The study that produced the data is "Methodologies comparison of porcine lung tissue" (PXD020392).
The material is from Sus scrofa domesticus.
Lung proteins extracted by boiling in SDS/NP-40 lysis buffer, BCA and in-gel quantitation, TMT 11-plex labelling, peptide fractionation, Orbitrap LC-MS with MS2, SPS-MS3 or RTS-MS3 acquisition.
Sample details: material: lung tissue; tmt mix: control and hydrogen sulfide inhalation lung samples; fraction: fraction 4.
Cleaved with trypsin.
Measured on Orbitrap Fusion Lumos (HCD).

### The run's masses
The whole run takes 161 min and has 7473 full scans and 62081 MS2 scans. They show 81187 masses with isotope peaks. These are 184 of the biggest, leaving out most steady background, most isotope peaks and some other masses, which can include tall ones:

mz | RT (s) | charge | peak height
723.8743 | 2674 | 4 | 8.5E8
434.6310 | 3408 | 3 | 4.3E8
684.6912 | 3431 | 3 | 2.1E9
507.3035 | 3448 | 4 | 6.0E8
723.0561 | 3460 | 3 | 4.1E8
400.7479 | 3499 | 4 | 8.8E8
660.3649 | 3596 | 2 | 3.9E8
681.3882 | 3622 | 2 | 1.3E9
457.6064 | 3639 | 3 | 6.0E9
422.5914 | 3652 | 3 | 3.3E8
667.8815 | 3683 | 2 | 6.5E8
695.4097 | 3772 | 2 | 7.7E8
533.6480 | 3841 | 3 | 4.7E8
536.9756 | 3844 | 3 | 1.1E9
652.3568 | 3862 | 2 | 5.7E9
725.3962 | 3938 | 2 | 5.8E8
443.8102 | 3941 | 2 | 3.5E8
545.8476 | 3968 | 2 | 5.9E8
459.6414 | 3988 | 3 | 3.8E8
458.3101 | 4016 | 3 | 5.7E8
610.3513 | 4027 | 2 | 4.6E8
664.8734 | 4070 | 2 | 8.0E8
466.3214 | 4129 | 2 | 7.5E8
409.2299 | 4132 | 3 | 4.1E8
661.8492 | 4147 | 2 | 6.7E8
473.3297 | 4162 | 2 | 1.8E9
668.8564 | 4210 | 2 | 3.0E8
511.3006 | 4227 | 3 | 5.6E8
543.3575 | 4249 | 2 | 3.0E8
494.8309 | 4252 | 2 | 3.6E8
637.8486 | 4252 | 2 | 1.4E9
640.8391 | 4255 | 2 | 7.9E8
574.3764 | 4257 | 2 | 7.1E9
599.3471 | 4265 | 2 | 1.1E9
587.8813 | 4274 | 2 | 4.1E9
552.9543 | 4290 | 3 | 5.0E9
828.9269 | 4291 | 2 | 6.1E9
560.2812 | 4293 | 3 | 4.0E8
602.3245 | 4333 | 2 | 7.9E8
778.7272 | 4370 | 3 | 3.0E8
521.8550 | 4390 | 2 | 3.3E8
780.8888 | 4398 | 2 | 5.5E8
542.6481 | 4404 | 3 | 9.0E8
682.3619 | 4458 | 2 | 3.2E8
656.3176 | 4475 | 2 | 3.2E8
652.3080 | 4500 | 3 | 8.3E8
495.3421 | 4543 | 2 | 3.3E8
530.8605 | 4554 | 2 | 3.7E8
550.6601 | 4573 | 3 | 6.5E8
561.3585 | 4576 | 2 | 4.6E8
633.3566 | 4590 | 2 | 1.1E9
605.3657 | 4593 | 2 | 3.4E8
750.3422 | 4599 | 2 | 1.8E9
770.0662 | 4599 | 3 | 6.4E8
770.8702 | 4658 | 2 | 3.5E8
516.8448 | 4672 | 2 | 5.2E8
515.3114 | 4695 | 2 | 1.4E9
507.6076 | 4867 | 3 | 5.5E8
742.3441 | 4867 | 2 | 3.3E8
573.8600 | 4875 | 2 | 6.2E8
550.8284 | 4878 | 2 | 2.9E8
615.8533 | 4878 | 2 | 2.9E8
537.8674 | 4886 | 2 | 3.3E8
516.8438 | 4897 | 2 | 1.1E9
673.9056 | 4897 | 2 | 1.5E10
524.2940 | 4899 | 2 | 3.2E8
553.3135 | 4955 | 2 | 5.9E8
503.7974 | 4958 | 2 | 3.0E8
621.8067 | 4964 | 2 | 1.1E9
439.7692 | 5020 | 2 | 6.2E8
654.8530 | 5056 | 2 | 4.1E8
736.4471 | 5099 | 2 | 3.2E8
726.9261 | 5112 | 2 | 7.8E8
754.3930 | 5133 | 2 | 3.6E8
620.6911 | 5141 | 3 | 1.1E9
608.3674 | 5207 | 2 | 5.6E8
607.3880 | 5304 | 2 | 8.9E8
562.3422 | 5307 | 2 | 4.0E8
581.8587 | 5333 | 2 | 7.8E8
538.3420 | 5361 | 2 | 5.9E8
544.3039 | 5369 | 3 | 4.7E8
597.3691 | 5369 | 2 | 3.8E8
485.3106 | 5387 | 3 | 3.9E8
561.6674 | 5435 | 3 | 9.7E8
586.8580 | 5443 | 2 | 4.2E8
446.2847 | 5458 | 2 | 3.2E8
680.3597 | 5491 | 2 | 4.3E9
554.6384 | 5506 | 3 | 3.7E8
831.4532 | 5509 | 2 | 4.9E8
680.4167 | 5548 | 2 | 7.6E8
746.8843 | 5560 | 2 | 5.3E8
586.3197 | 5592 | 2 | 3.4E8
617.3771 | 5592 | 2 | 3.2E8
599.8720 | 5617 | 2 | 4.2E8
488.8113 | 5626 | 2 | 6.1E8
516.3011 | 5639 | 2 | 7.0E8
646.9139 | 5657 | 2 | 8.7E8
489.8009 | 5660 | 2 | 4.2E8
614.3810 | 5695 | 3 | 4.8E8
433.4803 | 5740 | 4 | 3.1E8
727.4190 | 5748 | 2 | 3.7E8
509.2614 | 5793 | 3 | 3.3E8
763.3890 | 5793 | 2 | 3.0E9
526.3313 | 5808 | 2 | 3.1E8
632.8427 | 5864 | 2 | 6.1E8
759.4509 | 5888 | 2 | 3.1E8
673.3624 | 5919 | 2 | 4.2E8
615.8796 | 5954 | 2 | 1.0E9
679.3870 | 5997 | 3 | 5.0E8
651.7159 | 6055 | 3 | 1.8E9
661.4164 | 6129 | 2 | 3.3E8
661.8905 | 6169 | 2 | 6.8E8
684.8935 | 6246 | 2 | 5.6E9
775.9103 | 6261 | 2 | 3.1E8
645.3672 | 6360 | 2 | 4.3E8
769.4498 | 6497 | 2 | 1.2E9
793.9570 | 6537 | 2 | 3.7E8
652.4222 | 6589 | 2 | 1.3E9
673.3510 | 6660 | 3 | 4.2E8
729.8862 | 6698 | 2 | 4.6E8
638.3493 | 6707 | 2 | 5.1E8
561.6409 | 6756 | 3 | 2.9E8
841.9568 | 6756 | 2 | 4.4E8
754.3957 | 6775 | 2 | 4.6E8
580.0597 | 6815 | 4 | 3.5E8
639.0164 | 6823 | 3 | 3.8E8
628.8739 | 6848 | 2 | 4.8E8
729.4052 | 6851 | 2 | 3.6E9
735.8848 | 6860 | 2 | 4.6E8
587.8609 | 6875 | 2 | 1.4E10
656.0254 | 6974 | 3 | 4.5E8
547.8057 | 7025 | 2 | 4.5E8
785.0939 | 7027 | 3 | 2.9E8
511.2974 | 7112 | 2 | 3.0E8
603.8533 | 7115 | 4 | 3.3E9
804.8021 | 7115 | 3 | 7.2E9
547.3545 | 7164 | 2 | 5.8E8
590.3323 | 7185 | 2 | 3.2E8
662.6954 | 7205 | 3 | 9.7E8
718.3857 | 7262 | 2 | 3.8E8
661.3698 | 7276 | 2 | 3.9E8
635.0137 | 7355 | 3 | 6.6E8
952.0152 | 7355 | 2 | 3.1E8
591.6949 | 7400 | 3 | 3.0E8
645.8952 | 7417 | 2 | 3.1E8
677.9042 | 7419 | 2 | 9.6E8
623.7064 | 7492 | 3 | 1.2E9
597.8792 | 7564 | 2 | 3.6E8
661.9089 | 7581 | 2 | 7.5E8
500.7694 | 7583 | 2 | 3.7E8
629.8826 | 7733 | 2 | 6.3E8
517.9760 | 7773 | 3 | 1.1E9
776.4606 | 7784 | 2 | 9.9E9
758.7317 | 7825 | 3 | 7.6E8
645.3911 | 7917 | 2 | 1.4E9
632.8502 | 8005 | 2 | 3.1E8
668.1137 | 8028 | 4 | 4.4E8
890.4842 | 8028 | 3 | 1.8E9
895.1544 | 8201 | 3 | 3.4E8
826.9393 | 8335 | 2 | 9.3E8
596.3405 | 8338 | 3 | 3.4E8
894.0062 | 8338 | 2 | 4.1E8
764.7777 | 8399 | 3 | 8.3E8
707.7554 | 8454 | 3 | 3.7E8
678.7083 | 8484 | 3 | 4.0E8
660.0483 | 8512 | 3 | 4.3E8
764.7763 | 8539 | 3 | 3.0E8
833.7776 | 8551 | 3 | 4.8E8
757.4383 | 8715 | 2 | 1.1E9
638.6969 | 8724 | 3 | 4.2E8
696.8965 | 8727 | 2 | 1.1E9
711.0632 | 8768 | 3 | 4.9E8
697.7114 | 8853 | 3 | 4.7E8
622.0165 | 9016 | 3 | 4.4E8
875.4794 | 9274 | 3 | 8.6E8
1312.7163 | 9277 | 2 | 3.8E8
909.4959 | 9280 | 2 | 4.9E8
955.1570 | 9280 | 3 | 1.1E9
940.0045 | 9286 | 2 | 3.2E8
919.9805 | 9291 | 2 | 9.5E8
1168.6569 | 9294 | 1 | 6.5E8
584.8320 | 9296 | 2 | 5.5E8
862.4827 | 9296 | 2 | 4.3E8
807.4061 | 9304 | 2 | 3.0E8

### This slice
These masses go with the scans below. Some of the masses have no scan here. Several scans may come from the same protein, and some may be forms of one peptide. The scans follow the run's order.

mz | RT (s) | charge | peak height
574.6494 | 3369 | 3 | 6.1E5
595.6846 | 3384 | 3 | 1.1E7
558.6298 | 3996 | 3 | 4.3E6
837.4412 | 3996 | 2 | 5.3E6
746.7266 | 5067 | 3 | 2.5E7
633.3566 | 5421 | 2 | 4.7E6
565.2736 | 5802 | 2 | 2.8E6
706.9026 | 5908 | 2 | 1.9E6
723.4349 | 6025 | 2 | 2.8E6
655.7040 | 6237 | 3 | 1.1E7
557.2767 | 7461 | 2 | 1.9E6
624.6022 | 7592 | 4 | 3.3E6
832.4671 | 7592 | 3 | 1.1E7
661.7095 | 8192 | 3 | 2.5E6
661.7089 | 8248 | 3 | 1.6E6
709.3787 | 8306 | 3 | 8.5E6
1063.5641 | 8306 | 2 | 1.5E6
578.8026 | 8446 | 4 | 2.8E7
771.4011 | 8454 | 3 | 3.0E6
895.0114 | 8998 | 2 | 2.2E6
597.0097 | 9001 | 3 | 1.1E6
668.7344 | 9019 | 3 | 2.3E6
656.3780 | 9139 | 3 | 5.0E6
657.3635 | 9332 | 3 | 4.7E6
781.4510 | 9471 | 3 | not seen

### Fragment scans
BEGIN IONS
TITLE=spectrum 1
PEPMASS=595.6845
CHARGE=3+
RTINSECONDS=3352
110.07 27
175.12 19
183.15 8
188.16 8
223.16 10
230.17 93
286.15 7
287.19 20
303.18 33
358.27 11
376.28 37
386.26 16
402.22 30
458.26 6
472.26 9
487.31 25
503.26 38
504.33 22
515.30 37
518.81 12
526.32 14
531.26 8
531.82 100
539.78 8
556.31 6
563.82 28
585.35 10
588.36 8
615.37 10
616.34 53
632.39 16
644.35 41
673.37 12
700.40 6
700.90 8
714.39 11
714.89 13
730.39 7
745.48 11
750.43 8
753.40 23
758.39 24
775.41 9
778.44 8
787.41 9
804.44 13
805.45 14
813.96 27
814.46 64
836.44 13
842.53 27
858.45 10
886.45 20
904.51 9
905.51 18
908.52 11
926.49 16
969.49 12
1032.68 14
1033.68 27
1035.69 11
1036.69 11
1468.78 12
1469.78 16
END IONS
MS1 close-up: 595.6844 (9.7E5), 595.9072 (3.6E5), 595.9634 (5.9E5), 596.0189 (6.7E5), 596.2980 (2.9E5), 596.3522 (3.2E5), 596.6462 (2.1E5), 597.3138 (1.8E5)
Putative peptide: (tmt)-GVTEGNRPLQQK(tmt)
ID confidence: confident
Source protein: SPATS2-like protein isoform d (SPATS2L, A0A5G2QPA2)
Fragment matches: 230.17 (whole tag), 616.34 (b4), 376.28 (y1), 842.53 (y5), 487.31 (b3), 504.33 (y2), 287.19 (b1), 632.39 (y3), 386.26 (b2), 926.49 (b7-NH3), 673.37 (b5), 358.27 (a2), 745.48 (y4), 615.37 (y3-NH3), 585.35 (y8++), 787.41 (b6), 472.26 (b7++), 588.36 (a4), 700.90 (y10++ iso1), 700.40 (y10++)
Likely interfering peptide: (tmt)-GDLENQM(ox)HIAEQR/3 at m/z 595.96, with 175.12 (y1), 303.18 (y2), 402.22 (b2), 503.26 (y4), 515.30 (b3), 644.35 (b4), 753.40 (y6), 758.39 (b5), 886.45 (b6)

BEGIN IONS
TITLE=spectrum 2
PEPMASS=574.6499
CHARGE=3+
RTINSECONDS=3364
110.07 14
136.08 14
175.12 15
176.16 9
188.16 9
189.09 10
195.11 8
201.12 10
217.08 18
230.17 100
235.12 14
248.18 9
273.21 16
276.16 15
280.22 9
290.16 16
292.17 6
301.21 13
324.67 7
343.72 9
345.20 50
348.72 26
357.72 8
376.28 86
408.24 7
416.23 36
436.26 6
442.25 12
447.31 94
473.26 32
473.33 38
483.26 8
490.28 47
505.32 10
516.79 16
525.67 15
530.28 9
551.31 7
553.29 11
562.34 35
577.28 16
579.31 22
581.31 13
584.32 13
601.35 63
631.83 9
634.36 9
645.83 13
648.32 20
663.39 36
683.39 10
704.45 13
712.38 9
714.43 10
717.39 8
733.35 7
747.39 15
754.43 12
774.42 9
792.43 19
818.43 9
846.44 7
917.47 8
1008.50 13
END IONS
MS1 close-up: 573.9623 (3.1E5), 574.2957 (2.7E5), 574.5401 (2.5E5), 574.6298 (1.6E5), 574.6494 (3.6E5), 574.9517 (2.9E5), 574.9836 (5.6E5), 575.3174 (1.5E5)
Putative peptide: ADGK(tmt)ISEETDAK(tmt)
ID confidence: confident
Source protein: ATP synthase F(1) complex subunit alpha, mitochondrial (ATP5F1A, P80021)
Fragment matches: 230.17 (whole tag), 447.31 (y2), 376.28 (y1), 601.35 (b4), 663.39 (y4), 562.34 (y3), 348.72 (b5-H2O++), 792.43 (y5), 584.32 (b4-NH3), 1008.50 (y7), 714.43 (b5), 774.42 (y5-H2O), 530.28 (b8++), 357.72 (b5++), 292.17 (b4-H2O++)

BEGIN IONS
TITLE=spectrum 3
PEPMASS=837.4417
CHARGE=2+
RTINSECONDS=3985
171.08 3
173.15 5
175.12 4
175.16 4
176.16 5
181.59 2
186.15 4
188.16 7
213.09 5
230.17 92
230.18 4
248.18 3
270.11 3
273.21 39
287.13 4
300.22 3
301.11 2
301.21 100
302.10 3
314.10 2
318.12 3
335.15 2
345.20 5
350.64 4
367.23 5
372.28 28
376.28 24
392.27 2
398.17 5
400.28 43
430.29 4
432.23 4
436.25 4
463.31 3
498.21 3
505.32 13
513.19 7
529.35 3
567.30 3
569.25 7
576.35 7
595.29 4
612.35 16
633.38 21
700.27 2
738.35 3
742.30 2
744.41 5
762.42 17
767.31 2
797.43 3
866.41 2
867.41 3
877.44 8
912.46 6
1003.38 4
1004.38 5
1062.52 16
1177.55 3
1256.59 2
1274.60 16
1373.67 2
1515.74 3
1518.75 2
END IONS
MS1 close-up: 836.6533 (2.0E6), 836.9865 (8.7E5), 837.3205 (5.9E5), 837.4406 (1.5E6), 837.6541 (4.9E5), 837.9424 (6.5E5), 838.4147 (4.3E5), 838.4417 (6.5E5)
Putative peptide: (tmt)-AVPDGQDEGAEK(tmt)
ID confidence: confident
Source protein: NADH dehydrogenase ubiquinone flavoprotein 3, mitochondrial isoform X1 (A0A480JTE4)
Fragment matches: 301.21 (b1), 230.17 (whole tag), 400.28 (b2), 273.21 (a1), 372.28 (a2), 376.28 (y1), 633.38 (y4), 762.42 (y5), 1062.52 (y8), 1274.60 (y10), 612.35 (b4), 505.32 (y2), 877.44 (y6), 513.19 (PDGQD internal), 576.35 (y3), 912.46 (b7), 744.41 (y5-H2O), 213.09 (PD internal), 398.17 (PDGQ internal), 1177.55 (y9), 270.11 (PDG internal), 797.43 (b6), 302.10 (DEG internal), 301.11 (DGQ internal), 1256.59 (y10-H2O), 1373.67 (y11)

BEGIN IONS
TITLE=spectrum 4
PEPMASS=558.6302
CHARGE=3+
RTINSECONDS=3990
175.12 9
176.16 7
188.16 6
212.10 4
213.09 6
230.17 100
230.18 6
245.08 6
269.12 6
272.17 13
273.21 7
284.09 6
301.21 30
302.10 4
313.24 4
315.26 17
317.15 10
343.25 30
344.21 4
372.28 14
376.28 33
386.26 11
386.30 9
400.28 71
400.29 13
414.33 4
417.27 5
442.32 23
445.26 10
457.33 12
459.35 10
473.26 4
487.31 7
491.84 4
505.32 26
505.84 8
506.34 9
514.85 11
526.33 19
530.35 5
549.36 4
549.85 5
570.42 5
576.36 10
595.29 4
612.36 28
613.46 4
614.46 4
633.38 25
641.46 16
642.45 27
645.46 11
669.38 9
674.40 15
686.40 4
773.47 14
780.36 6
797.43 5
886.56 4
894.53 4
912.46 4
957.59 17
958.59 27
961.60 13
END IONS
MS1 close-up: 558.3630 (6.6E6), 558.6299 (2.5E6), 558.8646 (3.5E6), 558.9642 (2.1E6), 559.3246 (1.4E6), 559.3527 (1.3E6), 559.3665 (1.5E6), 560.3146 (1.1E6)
The same neutral mass as scan 3, in a different charge state and at about the same time. Shared peaks include that scan's b2, b4, b6, b7, y1, y2, y3 and y4.
Putative peptide: (tmt)-AVPDGQDEGAEK(tmt)
ID confidence: confident
Source protein: NADH dehydrogenase ubiquinone flavoprotein 3, mitochondrial isoform X1 (A0A480JTE4)
Fragment matches: 230.17 (whole tag), 400.28 (b2), 376.28 (y1), 301.21 (b1), 612.36 (b4), 505.32 (y2), 633.38 (y4), 372.28 (a2), 576.36 (y3), 669.38 (b5), 487.31 (y2-H2O), 273.21 (a1), 284.09 (DEG-H2O internal), 797.43 (b6), 912.46 (b7), 302.10 (DEG internal)

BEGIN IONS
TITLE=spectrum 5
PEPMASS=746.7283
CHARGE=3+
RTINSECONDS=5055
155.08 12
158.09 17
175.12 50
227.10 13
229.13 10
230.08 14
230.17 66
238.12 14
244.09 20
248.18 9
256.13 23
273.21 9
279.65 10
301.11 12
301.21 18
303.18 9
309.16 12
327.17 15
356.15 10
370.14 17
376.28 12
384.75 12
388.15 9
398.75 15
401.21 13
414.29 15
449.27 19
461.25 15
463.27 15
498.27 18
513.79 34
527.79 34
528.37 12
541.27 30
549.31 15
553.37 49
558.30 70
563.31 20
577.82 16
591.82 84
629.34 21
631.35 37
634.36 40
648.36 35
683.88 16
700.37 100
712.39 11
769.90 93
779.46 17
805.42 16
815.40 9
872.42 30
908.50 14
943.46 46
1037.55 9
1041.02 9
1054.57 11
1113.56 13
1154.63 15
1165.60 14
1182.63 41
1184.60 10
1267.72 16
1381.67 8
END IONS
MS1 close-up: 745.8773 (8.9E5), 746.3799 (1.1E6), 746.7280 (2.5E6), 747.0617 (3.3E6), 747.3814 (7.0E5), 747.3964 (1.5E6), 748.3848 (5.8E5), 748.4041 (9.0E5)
Putative peptide: (tmt)-ALRPEEEAGIAGDAAPGTAGR
ID confidence: confident
Source protein: NADH dehydrogenase ubiquinone flavoprotein 3, mitochondrial isoform X1 (A0A480JTE4)
Fragment matches: 700.37 (y8), 769.90 (b13++), 591.82 (b9++), 558.30 (y6), 230.17 (whole tag), 175.12 (y1), 553.37 (b3-NH3), 943.46 (y11), 1182.63 (b9), 648.36 (b10++), 527.79 (b7++), 872.42 (y10), 541.27 (y6-NH3), 256.13 (PGT internal), 629.34 (y7), 563.31 (b8++), 244.09 (AGD internal), 301.21 (b1), 158.09 (y1-NH3), 779.46 (b5-NH3), 805.42 (b14++), 683.88 (b11++), 463.27 (b6++), 414.29 (b2), 327.17 (APGT internal), 461.25 (y5), 398.75 (b5++), 1154.63 (a9), 908.50 (b6-NH3), 238.12 (PGT-H2O internal), 1165.60 (b9-NH3), 1113.56 (y13), 227.10 (PE internal), 155.08 (PG internal), 712.39 (b12++), 1054.57 (b7), 1184.60 (y14), 356.15 (PEE internal), 279.65 (y6++), 303.18 (y3), 815.40 (y9), 1037.55 (b7-NH3), 273.21 (a1)

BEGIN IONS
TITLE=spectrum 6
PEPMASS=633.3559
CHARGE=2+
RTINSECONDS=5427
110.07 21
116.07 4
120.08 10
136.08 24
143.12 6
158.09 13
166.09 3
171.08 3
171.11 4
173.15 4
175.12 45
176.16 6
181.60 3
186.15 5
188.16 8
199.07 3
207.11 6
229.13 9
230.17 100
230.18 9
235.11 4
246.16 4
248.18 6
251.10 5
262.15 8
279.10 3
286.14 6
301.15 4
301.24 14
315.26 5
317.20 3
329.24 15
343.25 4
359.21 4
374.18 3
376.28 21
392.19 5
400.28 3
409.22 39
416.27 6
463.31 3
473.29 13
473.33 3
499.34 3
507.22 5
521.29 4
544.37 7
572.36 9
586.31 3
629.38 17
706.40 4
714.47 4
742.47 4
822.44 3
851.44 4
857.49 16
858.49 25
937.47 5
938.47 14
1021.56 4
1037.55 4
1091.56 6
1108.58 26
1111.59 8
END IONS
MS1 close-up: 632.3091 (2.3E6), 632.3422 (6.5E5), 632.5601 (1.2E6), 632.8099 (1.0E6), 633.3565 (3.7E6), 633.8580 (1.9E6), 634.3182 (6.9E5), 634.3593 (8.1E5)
Putative peptide: (tmt)-VSGVGIDYAR
ID confidence: confident
Source protein: Thrombospondin-3 (THBS3, A0A287AK31)
Fragment matches: 230.17 (whole tag), 175.12 (y1), 409.22 (y3), 136.08 (Imm-Y), 629.38 (b5), 857.49 (b7), 329.24 (b1), 301.24 (a1), 473.29 (b3), 158.09 (y1-NH3), 229.13 (y2-NH3), 572.36 (b4), 544.37 (a4), 416.27 (b2), 286.14 (GID internal), 507.22 (y4-NH3), 392.19 (y3-NH3), 937.47 (y9), 246.16 (y2), 714.47 (a6), 742.47 (b6), 301.15 (SGVG internal)

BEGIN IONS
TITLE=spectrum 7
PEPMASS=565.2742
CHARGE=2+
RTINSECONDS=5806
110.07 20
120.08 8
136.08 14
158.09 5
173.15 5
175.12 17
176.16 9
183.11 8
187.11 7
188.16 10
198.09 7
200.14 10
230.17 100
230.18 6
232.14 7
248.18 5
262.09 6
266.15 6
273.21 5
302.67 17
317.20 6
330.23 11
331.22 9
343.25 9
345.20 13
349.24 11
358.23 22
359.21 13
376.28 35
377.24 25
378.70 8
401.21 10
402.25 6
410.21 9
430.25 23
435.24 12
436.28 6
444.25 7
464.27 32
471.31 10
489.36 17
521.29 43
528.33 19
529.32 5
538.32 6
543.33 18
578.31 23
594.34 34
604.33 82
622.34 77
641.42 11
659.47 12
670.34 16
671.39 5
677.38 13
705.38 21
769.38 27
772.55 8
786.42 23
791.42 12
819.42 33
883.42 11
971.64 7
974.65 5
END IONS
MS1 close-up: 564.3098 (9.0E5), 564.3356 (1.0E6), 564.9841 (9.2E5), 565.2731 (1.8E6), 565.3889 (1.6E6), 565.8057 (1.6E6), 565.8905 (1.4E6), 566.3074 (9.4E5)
Putative peptide: (tmt)-FSGTM(ox)NLD
ID confidence: likely
Source protein: Signal transducer and activator of transcription (STAT1, A0A8D1HAC6), if the peptide is right
Fragment matches: 230.17 (whole tag), 604.33 (b4-H2O), 622.34 (b4), 521.29 (b3), 594.34 (a4), 819.42 (b6-CH4SO), 464.27 (b2), 769.38 (b5), 377.24 (b1), 705.38 (b5-CH4SO), 883.42 (b6), 349.24 (a1), 120.08 (Imm-F), 436.28 (a2)

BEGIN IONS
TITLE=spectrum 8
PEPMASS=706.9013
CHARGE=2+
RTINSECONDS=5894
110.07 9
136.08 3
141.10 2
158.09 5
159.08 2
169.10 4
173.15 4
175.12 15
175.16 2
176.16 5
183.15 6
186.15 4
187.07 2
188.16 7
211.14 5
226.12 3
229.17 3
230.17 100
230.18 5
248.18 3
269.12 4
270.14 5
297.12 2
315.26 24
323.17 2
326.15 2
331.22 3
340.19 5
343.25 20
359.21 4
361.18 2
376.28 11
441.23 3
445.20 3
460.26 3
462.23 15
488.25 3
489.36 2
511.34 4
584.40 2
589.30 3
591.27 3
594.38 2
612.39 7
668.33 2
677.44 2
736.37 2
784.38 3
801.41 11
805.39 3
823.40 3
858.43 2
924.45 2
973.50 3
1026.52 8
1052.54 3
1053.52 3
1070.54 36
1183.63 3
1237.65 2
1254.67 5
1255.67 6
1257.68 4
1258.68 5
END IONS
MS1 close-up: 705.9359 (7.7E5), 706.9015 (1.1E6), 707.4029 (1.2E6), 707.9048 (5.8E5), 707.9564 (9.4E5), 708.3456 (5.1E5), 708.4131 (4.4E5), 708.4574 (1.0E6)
Putative peptide: (tmt)-LPATPLETGER
ID confidence: confident
Source protein: NADH dehydrogenase ubiquinone flavoprotein 3, mitochondrial isoform X1 (A0A480JTE4)
Fragment matches: 230.17 (whole tag), 1070.54 (y10), 315.26 (a1), 343.25 (b1), 175.12 (y1), 462.23 (y4), 801.41 (y7), 612.39 (b4), 340.19 (PLE internal), 158.09 (y1-NH3), 270.14 (PAT internal), 511.34 (b3), 784.38 (y7-NH3), 441.23 (TPLE internal), 973.50 (y9), 1052.54 (y10-H2O), 591.27 (y5), 445.20 (y4-NH3), 1053.52 (y10-NH3), 594.38 (b4-H2O), 361.18 (y3), 584.40 (a4)

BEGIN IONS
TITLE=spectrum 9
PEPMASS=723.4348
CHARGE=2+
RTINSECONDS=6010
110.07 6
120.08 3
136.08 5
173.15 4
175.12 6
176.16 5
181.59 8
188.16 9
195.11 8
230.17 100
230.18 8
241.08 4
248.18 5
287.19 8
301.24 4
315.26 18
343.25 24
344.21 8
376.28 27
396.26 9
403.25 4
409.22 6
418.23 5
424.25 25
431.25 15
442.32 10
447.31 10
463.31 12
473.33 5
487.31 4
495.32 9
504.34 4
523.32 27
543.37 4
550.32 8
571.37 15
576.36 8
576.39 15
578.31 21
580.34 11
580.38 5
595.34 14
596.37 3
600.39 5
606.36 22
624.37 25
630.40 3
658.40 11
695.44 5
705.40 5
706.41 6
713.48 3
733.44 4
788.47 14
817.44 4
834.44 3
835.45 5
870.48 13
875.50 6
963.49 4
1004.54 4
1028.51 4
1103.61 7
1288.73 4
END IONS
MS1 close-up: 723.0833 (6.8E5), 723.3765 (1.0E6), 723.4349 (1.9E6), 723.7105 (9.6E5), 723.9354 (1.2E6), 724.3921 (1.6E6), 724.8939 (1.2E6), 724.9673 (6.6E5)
Putative peptide: (tmt)-IVESPDISK(tmt)
ID confidence: confident
Source protein: SEC23-interacting protein (A0A8D1PM02)
Fragment matches: 230.17 (whole tag), 376.28 (y1), 343.25 (b1), 315.26 (a1), 576.39 (y3), 571.37 (b3), 788.47 (y5), 870.48 (b6), 463.31 (y2), 658.40 (b4), 442.32 (b2), 1103.61 (y8), 875.50 (y6), 543.37 (a3), 1004.54 (y7), 630.40 (a4)

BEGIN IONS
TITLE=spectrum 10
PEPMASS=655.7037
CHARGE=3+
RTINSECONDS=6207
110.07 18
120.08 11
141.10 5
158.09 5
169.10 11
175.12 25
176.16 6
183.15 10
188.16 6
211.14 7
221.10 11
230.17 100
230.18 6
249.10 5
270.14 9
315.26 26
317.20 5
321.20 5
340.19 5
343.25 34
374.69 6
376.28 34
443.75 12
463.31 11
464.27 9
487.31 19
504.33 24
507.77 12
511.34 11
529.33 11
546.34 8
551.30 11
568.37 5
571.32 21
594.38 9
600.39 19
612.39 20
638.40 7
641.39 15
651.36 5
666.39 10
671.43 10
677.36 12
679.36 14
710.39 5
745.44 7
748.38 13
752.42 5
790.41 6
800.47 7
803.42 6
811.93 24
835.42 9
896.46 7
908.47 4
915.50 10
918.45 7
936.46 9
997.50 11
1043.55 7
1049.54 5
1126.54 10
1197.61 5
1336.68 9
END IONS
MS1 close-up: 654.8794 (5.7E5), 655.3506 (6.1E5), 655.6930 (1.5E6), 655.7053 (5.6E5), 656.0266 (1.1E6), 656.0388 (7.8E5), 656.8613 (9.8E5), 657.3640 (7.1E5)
Relative to scan 8, the neutral mass is about 552.30 Da heavier. Shared peaks include that scan's b1, b3, b4 and y1.
Putative peptide: (tmt)-LPATPLETGERPLGER
ID confidence: probable
Source protein: NADH dehydrogenase ubiquinone flavoprotein 3, mitochondrial isoform X1 (A0A480JTE4)
Fragment matches: 230.17 (whole tag), 343.25 (b1), 315.26 (a1), 175.12 (y1), 811.93 (y15++), 571.32 (y5), 612.39 (b4), 677.36 (y12++), 507.77 (y9++), 511.34 (b3), 997.50 (y9-NH3), 1126.54 (y10-NH3), 1336.68 (y12-NH3), 270.14 (PAT internal), 594.38 (b4-H2O), 896.46 (y8-NH3), 803.42 (y15-NH3++), 340.19 (PLE internal), 158.09 (y1-NH3), 710.39 (y6-NH3)
Likely interfering peptide: (tmt)-GTVLAEDQLAQM(ox)SK(tmt)/3 at m/z 655.70, with 376.28 (y1), 463.31 (y2), 487.31 (b3), 600.39 (b4), 671.43 (b5), 800.47 (b6), 915.50 (b7), 1043.55 (b8)

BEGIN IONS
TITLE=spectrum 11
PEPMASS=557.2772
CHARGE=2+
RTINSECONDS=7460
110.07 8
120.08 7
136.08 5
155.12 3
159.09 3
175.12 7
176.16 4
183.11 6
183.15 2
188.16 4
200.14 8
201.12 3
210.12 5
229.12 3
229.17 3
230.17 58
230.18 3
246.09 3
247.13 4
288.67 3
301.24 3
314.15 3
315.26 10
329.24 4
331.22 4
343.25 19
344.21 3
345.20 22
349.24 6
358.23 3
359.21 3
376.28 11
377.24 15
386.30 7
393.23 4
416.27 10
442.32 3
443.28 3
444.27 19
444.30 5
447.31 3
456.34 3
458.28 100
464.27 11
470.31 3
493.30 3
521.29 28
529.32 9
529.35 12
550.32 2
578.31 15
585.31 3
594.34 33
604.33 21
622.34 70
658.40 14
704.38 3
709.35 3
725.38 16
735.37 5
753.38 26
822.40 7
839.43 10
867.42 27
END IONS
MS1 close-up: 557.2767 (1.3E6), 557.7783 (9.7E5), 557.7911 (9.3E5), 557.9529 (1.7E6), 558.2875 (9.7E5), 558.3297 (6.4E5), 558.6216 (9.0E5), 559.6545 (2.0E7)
Putative peptide: (tmt)-FSGTMNLD
ID confidence: probable
Source protein: Signal transducer and activator of transcription (STAT1, A0A8D1HAC6)
Fragment matches: 622.34 (b4), 230.17 (whole tag), 594.34 (a4), 521.29 (b3), 867.42 (b6), 753.38 (b5), 604.33 (b4-H2O), 725.38 (a5), 377.24 (b1), 464.27 (b2), 839.43 (a6), 120.08 (Imm-F), 349.24 (a1), 735.37 (b5-H2O), 247.13 (y2), 493.30 (a3), 229.12 (y2-H2O)

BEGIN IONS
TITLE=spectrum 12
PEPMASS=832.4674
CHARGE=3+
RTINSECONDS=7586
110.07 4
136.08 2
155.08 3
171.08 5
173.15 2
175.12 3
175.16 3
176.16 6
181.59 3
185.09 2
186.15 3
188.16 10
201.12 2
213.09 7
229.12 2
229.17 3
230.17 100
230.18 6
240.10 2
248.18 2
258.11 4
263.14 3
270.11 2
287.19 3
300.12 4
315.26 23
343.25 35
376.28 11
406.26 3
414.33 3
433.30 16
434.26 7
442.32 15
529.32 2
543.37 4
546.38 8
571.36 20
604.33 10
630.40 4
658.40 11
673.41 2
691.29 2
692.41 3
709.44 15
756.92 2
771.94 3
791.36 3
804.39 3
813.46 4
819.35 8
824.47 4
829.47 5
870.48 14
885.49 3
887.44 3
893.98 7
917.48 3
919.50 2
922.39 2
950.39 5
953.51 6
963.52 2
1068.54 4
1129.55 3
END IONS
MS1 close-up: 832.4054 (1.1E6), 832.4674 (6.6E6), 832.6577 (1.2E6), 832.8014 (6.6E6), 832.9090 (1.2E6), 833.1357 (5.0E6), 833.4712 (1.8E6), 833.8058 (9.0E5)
Compared with scan 9, this peptide measures about 1049.53 Da heavier. The peaks in common include scan 9's b1, b2, b3, b4, b6 and y1.
Putative peptide: (tmt)-IVESPDISK(tmt)DEDYLGK(tmt)
ID confidence: confident
Source protein: SEC23-interacting protein (A0A8D1PM02)
Fragment matches: 230.17 (whole tag), 343.25 (b1), 315.26 (a1), 571.36 (b3), 433.30 (y2), 442.32 (b2), 709.44 (y4), 870.48 (b6), 658.40 (b4), 376.28 (y1), 546.38 (y3), 213.09 (PD internal), 893.98 (b12++), 953.51 (y6), 813.46 (y10++), 543.37 (a3), 824.47 (y5), 300.12 (SPD internal), 1068.54 (y7), 630.40 (a4), 885.49 (PDISK(tmt)D internal), 771.94 (b10++), 414.33 (a2), 229.12 (VE internal), 919.50 (y12++), 185.09 (SP internal), 201.12 (IS internal), 756.92 (y9++), 136.08 (Imm-Y), 673.41 (DISK(tmt) internal)

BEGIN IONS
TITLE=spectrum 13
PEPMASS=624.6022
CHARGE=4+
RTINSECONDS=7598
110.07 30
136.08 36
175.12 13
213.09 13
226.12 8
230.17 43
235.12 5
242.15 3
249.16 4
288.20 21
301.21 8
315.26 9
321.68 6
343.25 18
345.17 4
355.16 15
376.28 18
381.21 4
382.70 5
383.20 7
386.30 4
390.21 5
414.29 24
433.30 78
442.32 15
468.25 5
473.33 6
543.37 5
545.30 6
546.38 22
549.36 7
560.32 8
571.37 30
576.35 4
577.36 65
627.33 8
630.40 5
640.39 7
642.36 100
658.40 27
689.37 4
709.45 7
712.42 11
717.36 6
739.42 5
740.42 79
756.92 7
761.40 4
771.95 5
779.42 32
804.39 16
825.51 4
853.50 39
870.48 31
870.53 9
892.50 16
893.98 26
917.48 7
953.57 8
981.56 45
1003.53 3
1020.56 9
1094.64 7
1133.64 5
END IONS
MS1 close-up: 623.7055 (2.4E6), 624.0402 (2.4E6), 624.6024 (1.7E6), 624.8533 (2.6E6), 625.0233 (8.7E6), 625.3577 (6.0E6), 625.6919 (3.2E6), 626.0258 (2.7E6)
Same neutral mass as scan 12, in a different charge state and at about the same time. Shared peaks include scan 12's b6, b10++, b12++, y1, y2, y3, y4 and y9++.
Putative peptide: (tmt)-IVESPDISK(tmt)DEDYLGK(tmt)
ID confidence: confident
Source protein: SEC23-interacting protein (A0A8D1PM02)
Fragment matches: 433.30 (y2), 230.17 (whole tag), 136.08 (Imm-Y), 870.48 (b6), 571.37 (b3), 658.40 (b4), 893.98 (b12++), 546.38 (y3), 343.25 (b1), 376.28 (y1), 442.32 (b2), 213.09 (PD internal), 315.26 (a1), 560.32 (SK(tmt)D internal), 640.39 (b4-H2O), 756.92 (y9++), 709.45 (y4), 717.36 (K(tmt)DED internal), 771.95 (b10++), 543.37 (a3), 630.40 (a4), 689.37 (SK(tmt)DE internal)
Likely interfering peptide: (tmt)-ALYYLQIHPQELR/3 at m/z 625.02, with 175.12 (y1), 288.20 (y2), 414.29 (b2), 545.30 (y4), 577.36 (b3), 642.36 (y5), 740.42 (b4), 779.42 (y6), 853.50 (b5), 892.50 (y7), 981.56 (b6), 1020.56 (y8), 1094.64 (b7), 1133.64 (y9)

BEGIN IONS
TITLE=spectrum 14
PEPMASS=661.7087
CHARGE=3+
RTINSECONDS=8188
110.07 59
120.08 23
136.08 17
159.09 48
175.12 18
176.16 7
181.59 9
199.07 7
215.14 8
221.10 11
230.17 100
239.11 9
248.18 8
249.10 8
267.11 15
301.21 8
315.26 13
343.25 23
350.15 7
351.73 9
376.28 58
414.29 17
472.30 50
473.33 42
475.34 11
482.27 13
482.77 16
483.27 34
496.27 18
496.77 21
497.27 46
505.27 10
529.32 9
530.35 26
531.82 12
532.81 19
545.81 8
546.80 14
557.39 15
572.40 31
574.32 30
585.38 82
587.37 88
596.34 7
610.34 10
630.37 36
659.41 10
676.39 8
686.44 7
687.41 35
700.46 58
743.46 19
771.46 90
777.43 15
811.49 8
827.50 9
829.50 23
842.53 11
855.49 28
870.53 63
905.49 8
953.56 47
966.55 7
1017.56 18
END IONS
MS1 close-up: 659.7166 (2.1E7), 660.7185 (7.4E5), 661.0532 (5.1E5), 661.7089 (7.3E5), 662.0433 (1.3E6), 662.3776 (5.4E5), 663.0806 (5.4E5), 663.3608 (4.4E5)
Putative peptide: (tmt)-IEIWVM(ox)HEIGGPK(tmt)
ID confidence: confident
Source protein: ADP-ribosyl cyclase/cyclic ADP-ribose hydrolase (A0A8D0U5Z8)
Fragment matches: 230.17 (whole tag), 771.46 (b4), 587.37 (y4), 585.38 (b3), 870.53 (b5), 110.07 (Imm-H), 700.46 (y5), 376.28 (y1), 472.30 (b2), 159.09 (Imm-W), 953.56 (b6-CH4SO), 473.33 (y2), 530.35 (y3), 343.25 (b1), 829.50 (y6), 743.46 (a4), 1017.56 (b6), 267.11 (HE internal), 557.39 (a3), 315.26 (a1), 842.53 (a5), 239.11 (HE-CO internal), 811.49 (y6-H2O), 249.10 (HE-H2O internal), 966.55 (y7)

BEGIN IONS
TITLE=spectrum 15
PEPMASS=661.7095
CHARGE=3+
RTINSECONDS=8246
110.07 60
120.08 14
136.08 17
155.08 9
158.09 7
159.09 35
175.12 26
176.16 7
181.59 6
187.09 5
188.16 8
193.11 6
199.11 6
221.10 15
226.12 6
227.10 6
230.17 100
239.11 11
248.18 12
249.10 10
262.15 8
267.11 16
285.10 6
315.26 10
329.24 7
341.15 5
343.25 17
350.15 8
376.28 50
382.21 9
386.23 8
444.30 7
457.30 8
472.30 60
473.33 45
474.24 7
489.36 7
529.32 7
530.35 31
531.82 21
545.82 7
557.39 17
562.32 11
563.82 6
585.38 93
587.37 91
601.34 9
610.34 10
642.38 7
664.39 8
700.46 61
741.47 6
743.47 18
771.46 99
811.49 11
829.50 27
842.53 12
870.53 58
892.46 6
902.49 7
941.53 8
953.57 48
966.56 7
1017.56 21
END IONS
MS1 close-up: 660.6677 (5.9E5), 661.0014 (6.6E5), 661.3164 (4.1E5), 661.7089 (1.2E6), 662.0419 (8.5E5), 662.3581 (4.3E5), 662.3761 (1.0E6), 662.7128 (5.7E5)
The same precursor as scan 14. The peaks in common include that scan's b6, y1, y2, y3, y4, y5, y6 and y7.
Putative peptide: (tmt)-IEIWVM(ox)HEIGGPK(tmt)
ID confidence: confident
Source protein: ADP-ribosyl cyclase/cyclic ADP-ribose hydrolase (A0A8D0U5Z8)
Fragment matches: 230.17 (whole tag), 771.46 (b4), 585.38 (b3), 587.37 (y4), 700.46 (y5), 110.07 (Imm-H), 472.30 (b2), 870.53 (b5), 376.28 (y1), 953.57 (b6-CH4SO), 473.33 (y2), 159.09 (Imm-W), 530.35 (y3), 829.50 (y6), 1017.56 (b6), 743.47 (a4), 343.25 (b1), 557.39 (a3), 267.11 (HE internal), 842.53 (a5), 811.49 (y6-H2O), 239.11 (HE-CO internal), 249.10 (HE-H2O internal), 315.26 (a1), 155.08 (GP internal), 966.56 (y7), 444.30 (a2), 285.10 (M(ox)H internal)

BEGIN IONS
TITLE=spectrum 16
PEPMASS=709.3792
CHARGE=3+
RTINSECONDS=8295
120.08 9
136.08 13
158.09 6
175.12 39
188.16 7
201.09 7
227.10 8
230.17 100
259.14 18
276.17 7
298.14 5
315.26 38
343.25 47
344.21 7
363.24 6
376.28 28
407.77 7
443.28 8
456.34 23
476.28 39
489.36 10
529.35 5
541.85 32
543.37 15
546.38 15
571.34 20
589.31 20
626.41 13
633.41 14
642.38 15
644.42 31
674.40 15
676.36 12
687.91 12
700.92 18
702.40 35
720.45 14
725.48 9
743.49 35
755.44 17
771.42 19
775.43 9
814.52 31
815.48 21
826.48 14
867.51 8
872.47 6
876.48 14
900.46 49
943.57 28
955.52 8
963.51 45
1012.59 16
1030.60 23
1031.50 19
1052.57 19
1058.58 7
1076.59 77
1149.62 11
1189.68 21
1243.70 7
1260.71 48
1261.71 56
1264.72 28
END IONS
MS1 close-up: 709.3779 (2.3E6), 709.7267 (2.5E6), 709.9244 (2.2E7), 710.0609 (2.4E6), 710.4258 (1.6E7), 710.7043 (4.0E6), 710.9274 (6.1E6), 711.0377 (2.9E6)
Putative peptide: (tmt)-NVQAEEMVEFSSGLK(tmt)
ID confidence: confident
Source protein: ATP synthase F(1) complex subunit alpha, mitochondrial (ATP5F1A, P80021)
Fragment matches: 230.17 (whole tag), 900.46 (b6), 376.28 (y1), 571.34 (b3), 771.42 (b5), 1031.50 (b7), 642.38 (b4), 546.38 (y3), 720.45 (y5), 633.41 (y4), 489.36 (y2), 120.08 (Imm-F), 443.28 (b2), 867.51 (y6), 344.21 (b1), 872.47 (a6)
Likely interfering peptide: (tmt)-ILSTVAESITR/2 at m/z 709.93, with 175.12 (y1), 276.17 (y2), 456.34 (b2), 476.28 (y4), 543.37 (b3), 644.42 (b4), 676.36 (y6), 743.49 (b5), 775.43 (y7), 814.52 (b6), 876.48 (y8), 943.57 (b7), 963.51 (y9), 1030.60 (b8), 1076.59 (y10)

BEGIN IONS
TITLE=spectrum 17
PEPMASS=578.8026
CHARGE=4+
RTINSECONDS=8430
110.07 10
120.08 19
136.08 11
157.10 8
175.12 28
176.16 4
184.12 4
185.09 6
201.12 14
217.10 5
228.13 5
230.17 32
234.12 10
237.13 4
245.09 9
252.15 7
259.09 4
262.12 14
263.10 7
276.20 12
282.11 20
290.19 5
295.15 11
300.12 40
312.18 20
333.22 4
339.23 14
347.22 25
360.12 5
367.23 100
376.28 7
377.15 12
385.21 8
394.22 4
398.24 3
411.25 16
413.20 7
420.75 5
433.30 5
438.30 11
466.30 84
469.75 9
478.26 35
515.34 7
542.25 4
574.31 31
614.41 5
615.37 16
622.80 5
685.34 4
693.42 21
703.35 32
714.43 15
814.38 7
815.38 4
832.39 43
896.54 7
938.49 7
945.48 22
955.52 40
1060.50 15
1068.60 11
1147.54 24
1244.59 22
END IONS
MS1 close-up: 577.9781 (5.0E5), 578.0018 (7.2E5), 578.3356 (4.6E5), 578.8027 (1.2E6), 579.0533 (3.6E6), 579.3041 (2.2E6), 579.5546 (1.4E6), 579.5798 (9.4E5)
Putative peptide: (tmt)-HVINFDLPSDIEEYVHR
ID confidence: confident
Source protein: RNA helicase (LOC100624590, A0A287A1E6)
Fragment matches: 367.23 (b1), 466.30 (b2), 832.39 (y6), 955.52 (b6), 300.12 (PSD internal), 478.26 (b6++), 703.35 (y5), 230.17 (whole tag), 574.31 (y4), 175.12 (y1), 347.22 (b4++), 1147.54 (y9), 945.48 (y7), 1244.59 (y10), 693.42 (b4), 282.11 (PSD-H2O internal), 312.18 (y2), 120.08 (Imm-F), 411.25 (y3), 1060.50 (y8), 339.23 (a1), 262.12 (NF internal), 377.15 (NFD internal), 1068.60 (b7), 136.08 (Imm-Y), 438.30 (a2), 295.15 (y2-NH3), 110.07 (Imm-H), 234.12 (NF-CO internal), 469.75 (b6-NH3++), 157.10 (PS-CO internal), 814.38 (y6-H2O), 263.10 (FD internal), 938.49 (b6-NH3), 413.20 (DLPS internal), 185.09 (PS internal), 622.80 (y10++), 290.19 (b3++), 228.13 (IN internal), 420.75 (b5++), 259.09 (EE internal), 685.34 (y5-H2O), 237.13 (VH internal), 184.12 (b1++), 542.25 (PSDIE internal), 394.22 (y3-NH3)

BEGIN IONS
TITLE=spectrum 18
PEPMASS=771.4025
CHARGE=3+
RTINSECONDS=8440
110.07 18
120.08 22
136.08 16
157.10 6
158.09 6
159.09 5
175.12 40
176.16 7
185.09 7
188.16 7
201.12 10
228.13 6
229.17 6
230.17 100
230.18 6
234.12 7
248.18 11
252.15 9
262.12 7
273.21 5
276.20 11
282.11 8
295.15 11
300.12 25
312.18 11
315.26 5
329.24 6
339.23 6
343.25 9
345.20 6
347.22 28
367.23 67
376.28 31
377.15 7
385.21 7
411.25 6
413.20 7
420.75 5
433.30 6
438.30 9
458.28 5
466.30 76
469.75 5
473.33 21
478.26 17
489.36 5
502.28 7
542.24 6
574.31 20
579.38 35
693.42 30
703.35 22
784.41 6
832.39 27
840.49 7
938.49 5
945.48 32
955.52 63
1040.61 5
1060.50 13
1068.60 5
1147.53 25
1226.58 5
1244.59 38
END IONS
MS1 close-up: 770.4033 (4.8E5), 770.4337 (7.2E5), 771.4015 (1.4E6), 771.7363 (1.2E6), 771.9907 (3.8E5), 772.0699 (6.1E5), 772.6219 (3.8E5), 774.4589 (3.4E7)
Same neutral mass as scan 17, at another charge and at about the same time. Recurring here: scan 17's y3, y4, y5, y6, y7, y8, y9 and y10.
Putative peptide: (tmt)-HVINFDLPSDIEEYVHR
ID confidence: confident
Source protein: RNA helicase (LOC100624590, A0A287A1E6)
Fragment matches: 230.17 (whole tag), 466.30 (b2), 367.23 (b1), 955.52 (b6), 175.12 (y1), 1244.59 (y10), 579.38 (b3), 945.48 (y7), 693.42 (b4), 347.22 (b4++), 832.39 (y6), 300.12 (PSD internal), 1147.53 (y9), 703.35 (y5), 120.08 (Imm-F), 574.31 (y4), 110.07 (Imm-H), 478.26 (b6++), 136.08 (Imm-Y), 1060.50 (y8), 312.18 (y2), 295.15 (y2-NH3), 438.30 (a2), 282.11 (PSD-H2O internal), 185.09 (PS internal), 377.15 (NFD internal), 234.12 (NF-CO internal), 413.20 (DLPS internal), 840.49 (b5), 262.12 (NF internal), 339.23 (a1), 157.10 (PS-CO internal), 411.25 (y3), 228.13 (IN internal), 542.24 (PSDIE internal), 158.09 (y1-NH3), 1068.60 (b7), 469.75 (b6-NH3++), 420.75 (b5++), 938.49 (b6-NH3), 1040.61 (a7), 1226.58 (y10-H2O)

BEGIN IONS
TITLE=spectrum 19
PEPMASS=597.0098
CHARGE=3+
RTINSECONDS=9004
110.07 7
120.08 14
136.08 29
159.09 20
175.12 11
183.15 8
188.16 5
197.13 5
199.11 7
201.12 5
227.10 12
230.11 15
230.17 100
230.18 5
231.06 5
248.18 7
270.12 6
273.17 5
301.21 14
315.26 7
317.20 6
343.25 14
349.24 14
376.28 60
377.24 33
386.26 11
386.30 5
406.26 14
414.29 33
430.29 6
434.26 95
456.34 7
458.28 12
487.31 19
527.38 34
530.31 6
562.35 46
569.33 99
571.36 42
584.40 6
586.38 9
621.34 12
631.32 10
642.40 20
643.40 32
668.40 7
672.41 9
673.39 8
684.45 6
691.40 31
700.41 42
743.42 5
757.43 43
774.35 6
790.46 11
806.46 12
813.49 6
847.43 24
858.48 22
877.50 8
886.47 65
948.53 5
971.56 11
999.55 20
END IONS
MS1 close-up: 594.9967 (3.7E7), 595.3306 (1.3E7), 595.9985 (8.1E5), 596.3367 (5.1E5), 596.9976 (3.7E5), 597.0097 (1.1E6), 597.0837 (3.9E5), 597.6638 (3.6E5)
Putative peptide: (tmt)-ALIN(deam)DELVEWK(tmt)
ID confidence: confident
Source protein: Signal transducer and activator of transcription (STAT1, A0A8D1HAC6)
Fragment matches: 230.17 (whole tag), 886.47 (b6), 376.28 (y1), 562.35 (y2), 757.43 (b5), 527.38 (b3), 414.29 (b2), 691.40 (y3), 858.48 (a6), 999.55 (b7), 642.40 (b4), 159.09 (Imm-W), 301.21 (b1), 971.56 (a7), 790.46 (y4), 673.39 (y3-H2O), 273.17 (y2-NH3++), 386.30 (a2)

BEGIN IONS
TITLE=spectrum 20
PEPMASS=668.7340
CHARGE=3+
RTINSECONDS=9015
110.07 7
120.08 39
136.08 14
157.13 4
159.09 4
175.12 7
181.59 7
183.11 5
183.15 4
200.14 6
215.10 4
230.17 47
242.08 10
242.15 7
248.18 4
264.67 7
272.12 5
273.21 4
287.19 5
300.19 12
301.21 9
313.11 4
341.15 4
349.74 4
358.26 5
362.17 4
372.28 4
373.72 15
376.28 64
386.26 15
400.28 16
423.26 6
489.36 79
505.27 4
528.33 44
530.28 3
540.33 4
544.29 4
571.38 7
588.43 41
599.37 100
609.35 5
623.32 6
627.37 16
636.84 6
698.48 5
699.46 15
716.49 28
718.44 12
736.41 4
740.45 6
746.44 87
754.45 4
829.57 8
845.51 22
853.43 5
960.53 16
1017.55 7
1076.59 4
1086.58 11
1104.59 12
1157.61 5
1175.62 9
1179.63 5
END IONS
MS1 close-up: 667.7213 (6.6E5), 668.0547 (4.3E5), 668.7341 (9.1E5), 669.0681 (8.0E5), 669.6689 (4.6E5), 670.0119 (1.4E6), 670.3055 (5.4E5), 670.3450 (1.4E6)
Putative peptide: (tmt)-AVQAFVDGSAIQVLK(tmt)
ID confidence: confident
Source protein: SPATS2-like protein isoform d (SPATS2L, A0A5G2QPA2)
Fragment matches: 599.37 (b4), 746.44 (b5), 489.36 (y2), 376.28 (y1), 230.17 (whole tag), 528.33 (b3), 588.43 (y3), 120.08 (Imm-F), 716.49 (y4), 845.51 (b6), 400.28 (b2), 960.53 (b7), 699.46 (y4-NH3), 1104.59 (b9), 718.44 (a5), 1086.58 (b9-H2O), 1175.62 (b10), 301.21 (b1), 829.57 (y5), 1017.55 (b8), 571.38 (a4), 242.15 (IQ internal), 1157.61 (b10-H2O), 698.48 (y4-H2O), 358.26 (y1-H2O), 272.12 (VDG internal), 372.28 (a2), 215.10 (VD internal), 273.21 (a1), 1076.59 (a9), 362.17 (FVD internal)

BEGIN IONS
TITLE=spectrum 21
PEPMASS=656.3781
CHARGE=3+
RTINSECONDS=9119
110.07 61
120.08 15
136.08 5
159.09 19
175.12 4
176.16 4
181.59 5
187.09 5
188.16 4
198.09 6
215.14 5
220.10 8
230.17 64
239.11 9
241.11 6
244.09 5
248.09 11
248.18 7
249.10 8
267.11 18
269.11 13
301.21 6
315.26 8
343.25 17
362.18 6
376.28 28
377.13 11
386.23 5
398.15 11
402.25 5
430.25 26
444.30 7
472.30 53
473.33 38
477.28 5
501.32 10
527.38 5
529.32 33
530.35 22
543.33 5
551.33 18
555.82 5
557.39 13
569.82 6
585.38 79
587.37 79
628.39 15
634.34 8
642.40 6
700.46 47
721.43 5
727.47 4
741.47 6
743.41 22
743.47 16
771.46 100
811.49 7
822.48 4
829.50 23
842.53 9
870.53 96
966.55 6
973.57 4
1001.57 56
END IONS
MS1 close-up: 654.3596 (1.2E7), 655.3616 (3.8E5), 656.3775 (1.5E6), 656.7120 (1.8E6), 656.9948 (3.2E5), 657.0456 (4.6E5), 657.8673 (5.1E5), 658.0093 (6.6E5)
Against scan 14, the neutral mass is about 15.99 Da lighter. Recurring here: scan 14's b5, y1, y2, y3, y4, y5, y6 and y7. Moved by the same mass: that scan's b6 to 1001.57.
Putative peptide: (tmt)-IEIWVMHEIGGPK(tmt)
ID confidence: confident
Source protein: ADP-ribosyl cyclase/cyclic ADP-ribose hydrolase (A0A8D0U5Z8)
Fragment matches: 771.46 (b4), 870.53 (b5), 585.38 (b3), 587.37 (y4), 230.17 (whole tag), 110.07 (Imm-H), 1001.57 (b6), 472.30 (b2), 700.46 (y5), 473.33 (y2), 376.28 (y1), 829.50 (y6), 530.35 (y3), 159.09 (Imm-W), 267.11 (HE internal), 343.25 (b1), 743.47 (a4), 557.39 (a3), 269.11 (MH internal), 398.15 (MHE internal), 239.11 (HE-CO internal), 842.53 (a5), 249.10 (HE-H2O internal), 315.26 (a1), 634.34 (b8++), 811.49 (y6-H2O), 444.30 (a2), 966.55 (y7), 569.82 (b7++), 241.11 (MH-CO internal), 973.57 (a6)

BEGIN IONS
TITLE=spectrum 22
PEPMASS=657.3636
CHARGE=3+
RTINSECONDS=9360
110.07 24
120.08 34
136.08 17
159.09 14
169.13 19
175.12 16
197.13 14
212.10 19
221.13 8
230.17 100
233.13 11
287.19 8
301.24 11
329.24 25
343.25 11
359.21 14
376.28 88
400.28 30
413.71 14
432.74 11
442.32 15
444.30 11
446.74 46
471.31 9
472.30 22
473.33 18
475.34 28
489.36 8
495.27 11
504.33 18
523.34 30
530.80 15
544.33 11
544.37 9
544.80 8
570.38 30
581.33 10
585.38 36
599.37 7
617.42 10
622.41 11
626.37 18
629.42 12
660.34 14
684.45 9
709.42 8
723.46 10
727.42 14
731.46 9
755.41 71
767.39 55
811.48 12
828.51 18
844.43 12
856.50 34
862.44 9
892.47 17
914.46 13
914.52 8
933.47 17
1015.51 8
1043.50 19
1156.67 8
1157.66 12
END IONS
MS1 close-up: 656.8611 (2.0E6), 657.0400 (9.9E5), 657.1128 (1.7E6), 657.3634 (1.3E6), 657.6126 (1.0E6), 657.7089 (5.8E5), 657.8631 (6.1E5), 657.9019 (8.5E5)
Putative peptide: (tmt)-GFFADFEVPNLQK(tmt)
ID confidence: confident
Source protein: ADP-ribosyl cyclase/cyclic ADP-ribose hydrolase (A0A8D0U5Z8)
Fragment matches: 230.17 (whole tag), 376.28 (y1), 767.39 (b5), 120.08 (Imm-F), 1043.50 (b7), 504.33 (y2), 828.51 (y5), 914.46 (b6), 617.42 (y3), 581.33 (b3), 731.46 (y4), 287.19 (b1), 1015.51 (a7)
Likely interfering peptide: (tmt)-EILVGDVGQTVDDPYATFVK(tmt)/4 at m/z 656.86, with 472.30 (b2), 475.34 (y2), 585.38 (b3), 622.41 (y3), 684.45 (b4), 723.46 (y4), 856.50 (b6)

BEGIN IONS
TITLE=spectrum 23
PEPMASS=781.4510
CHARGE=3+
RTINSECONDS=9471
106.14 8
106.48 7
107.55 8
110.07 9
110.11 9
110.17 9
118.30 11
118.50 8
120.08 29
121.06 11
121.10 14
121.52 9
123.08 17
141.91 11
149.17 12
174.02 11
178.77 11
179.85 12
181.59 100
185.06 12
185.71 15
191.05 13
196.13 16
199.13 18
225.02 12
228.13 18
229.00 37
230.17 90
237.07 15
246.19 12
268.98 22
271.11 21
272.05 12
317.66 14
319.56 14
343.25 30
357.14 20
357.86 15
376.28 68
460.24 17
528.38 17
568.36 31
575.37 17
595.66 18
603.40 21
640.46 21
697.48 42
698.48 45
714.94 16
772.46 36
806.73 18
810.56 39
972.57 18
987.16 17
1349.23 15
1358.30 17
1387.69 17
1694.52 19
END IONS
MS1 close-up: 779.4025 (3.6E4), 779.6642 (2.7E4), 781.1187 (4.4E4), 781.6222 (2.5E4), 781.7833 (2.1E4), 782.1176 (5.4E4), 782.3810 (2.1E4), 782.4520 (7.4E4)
Putative peptide: not identified

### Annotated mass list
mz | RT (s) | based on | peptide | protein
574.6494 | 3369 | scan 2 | ADGK(tmt)ISEETDAK(tmt) | ATP5F1A
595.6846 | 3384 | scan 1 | (tmt)-GVTEGNRPLQQK(tmt) | SPATS2L
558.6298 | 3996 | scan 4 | (tmt)-AVPDGQDEGAEK(tmt) | NADH dehydrogenase ubiquinone flavoprotein 3, mitochondrial isoform X1 (A0A480JTE4)
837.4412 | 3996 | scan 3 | (tmt)-AVPDGQDEGAEK(tmt) | NADH dehydrogenase ubiquinone flavoprotein 3, mitochondrial isoform X1 (A0A480JTE4)
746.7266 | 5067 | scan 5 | (tmt)-ALRPEEEAGIAGDAAPGTAGR | NADH dehydrogenase ubiquinone flavoprotein 3, mitochondrial isoform X1 (A0A480JTE4)
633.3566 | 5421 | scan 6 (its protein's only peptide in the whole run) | (tmt)-VSGVGIDYAR | THBS3 (rests on one peptide)
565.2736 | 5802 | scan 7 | (tmt)-FSGTM(ox)NLD (uncertain) | STAT1, if the peptide is right
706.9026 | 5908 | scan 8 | (tmt)-LPATPLETGER | NADH dehydrogenase ubiquinone flavoprotein 3, mitochondrial isoform X1 (A0A480JTE4)
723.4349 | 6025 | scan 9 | (tmt)-IVESPDISK(tmt) | SEC23-interacting protein (A0A8D1PM02)
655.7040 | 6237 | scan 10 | (tmt)-LPATPLETGERPLGER | NADH dehydrogenase ubiquinone flavoprotein 3, mitochondrial isoform X1 (A0A480JTE4)
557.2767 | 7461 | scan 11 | (tmt)-FSGTMNLD | STAT1
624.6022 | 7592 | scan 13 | (tmt)-IVESPDISK(tmt)DEDYLGK(tmt) | SEC23-interacting protein (A0A8D1PM02)
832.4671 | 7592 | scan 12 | (tmt)-IVESPDISK(tmt)DEDYLGK(tmt) | SEC23-interacting protein (A0A8D1PM02)
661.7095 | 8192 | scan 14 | (tmt)-IEIWVM(ox)HEIGGPK(tmt) | ADP-ribosyl cyclase/cyclic ADP-ribose hydrolase (A0A8D0U5Z8)
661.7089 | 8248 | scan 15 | (tmt)-IEIWVM(ox)HEIGGPK(tmt) | ADP-ribosyl cyclase/cyclic ADP-ribose hydrolase (A0A8D0U5Z8)
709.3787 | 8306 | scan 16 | (tmt)-NVQAEEMVEFSSGLK(tmt) | ATP5F1A
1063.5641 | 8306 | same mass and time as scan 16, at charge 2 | (tmt)-NVQAEEMVEFSSGLK(tmt) | ATP5F1A
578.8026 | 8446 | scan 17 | (tmt)-HVINFDLPSDIEEYVHR | RNA helicase (A0A287A1E6)
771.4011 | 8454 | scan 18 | (tmt)-HVINFDLPSDIEEYVHR | RNA helicase (A0A287A1E6)
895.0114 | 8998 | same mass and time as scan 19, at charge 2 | (tmt)-ALIN(deam)DELVEWK(tmt) | STAT1
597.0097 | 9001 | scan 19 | (tmt)-ALIN(deam)DELVEWK(tmt) | STAT1
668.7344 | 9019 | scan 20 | (tmt)-AVQAFVDGSAIQVLK(tmt) | SPATS2L
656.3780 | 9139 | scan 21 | (tmt)-IEIWVMHEIGGPK(tmt) | ADP-ribosyl cyclase/cyclic ADP-ribose hydrolase (A0A8D0U5Z8)
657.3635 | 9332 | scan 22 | (tmt)-GFFADFEVPNLQK(tmt) | ADP-ribosyl cyclase/cyclic ADP-ribose hydrolase (A0A8D0U5Z8)
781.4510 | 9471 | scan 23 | unknown | -

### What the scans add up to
- Scans 1 and 20: 2 peptides of SPATS2-like protein isoform d (SPATS2L, A0A5G2QPA2). These scans cover residues 101-115 and 205-216 of its 617 residues.
- Scans 2 and 16: 2 peptides of ATP synthase F(1) complex subunit alpha, mitochondrial (ATP5F1A, P80021). These scans cover residues 89-103 and 528-539 of its 553 residues.
- Scans 3, 4, 5, 8 and 10: 4 peptides of NADH dehydrogenase ubiquinone flavoprotein 3, mitochondrial isoform X1 (A0A480JTE4). These scans cover residues 320-335, 380-391 and 393-413 of its 471 residues.
- Scans 9, 12 and 13: 2 peptides of SEC23-interacting protein (A0A8D1PM02). These scans cover residues 929-944 of its 1006 residues.
- Scans 11 and 19: 2 peptides of Signal transducer and activator of transcription (STAT1, A0A8D1HAC6). These scans cover residues 230-240 and 750-757 of its 757 residues. Scan 7 may belong here too.
- Scans 14, 15, 21 and 22: 2 peptides of ADP-ribosyl cyclase/cyclic ADP-ribose hydrolase (A0A8D0U5Z8). These scans cover residues 212-224 and 230-242 of its 326 residues.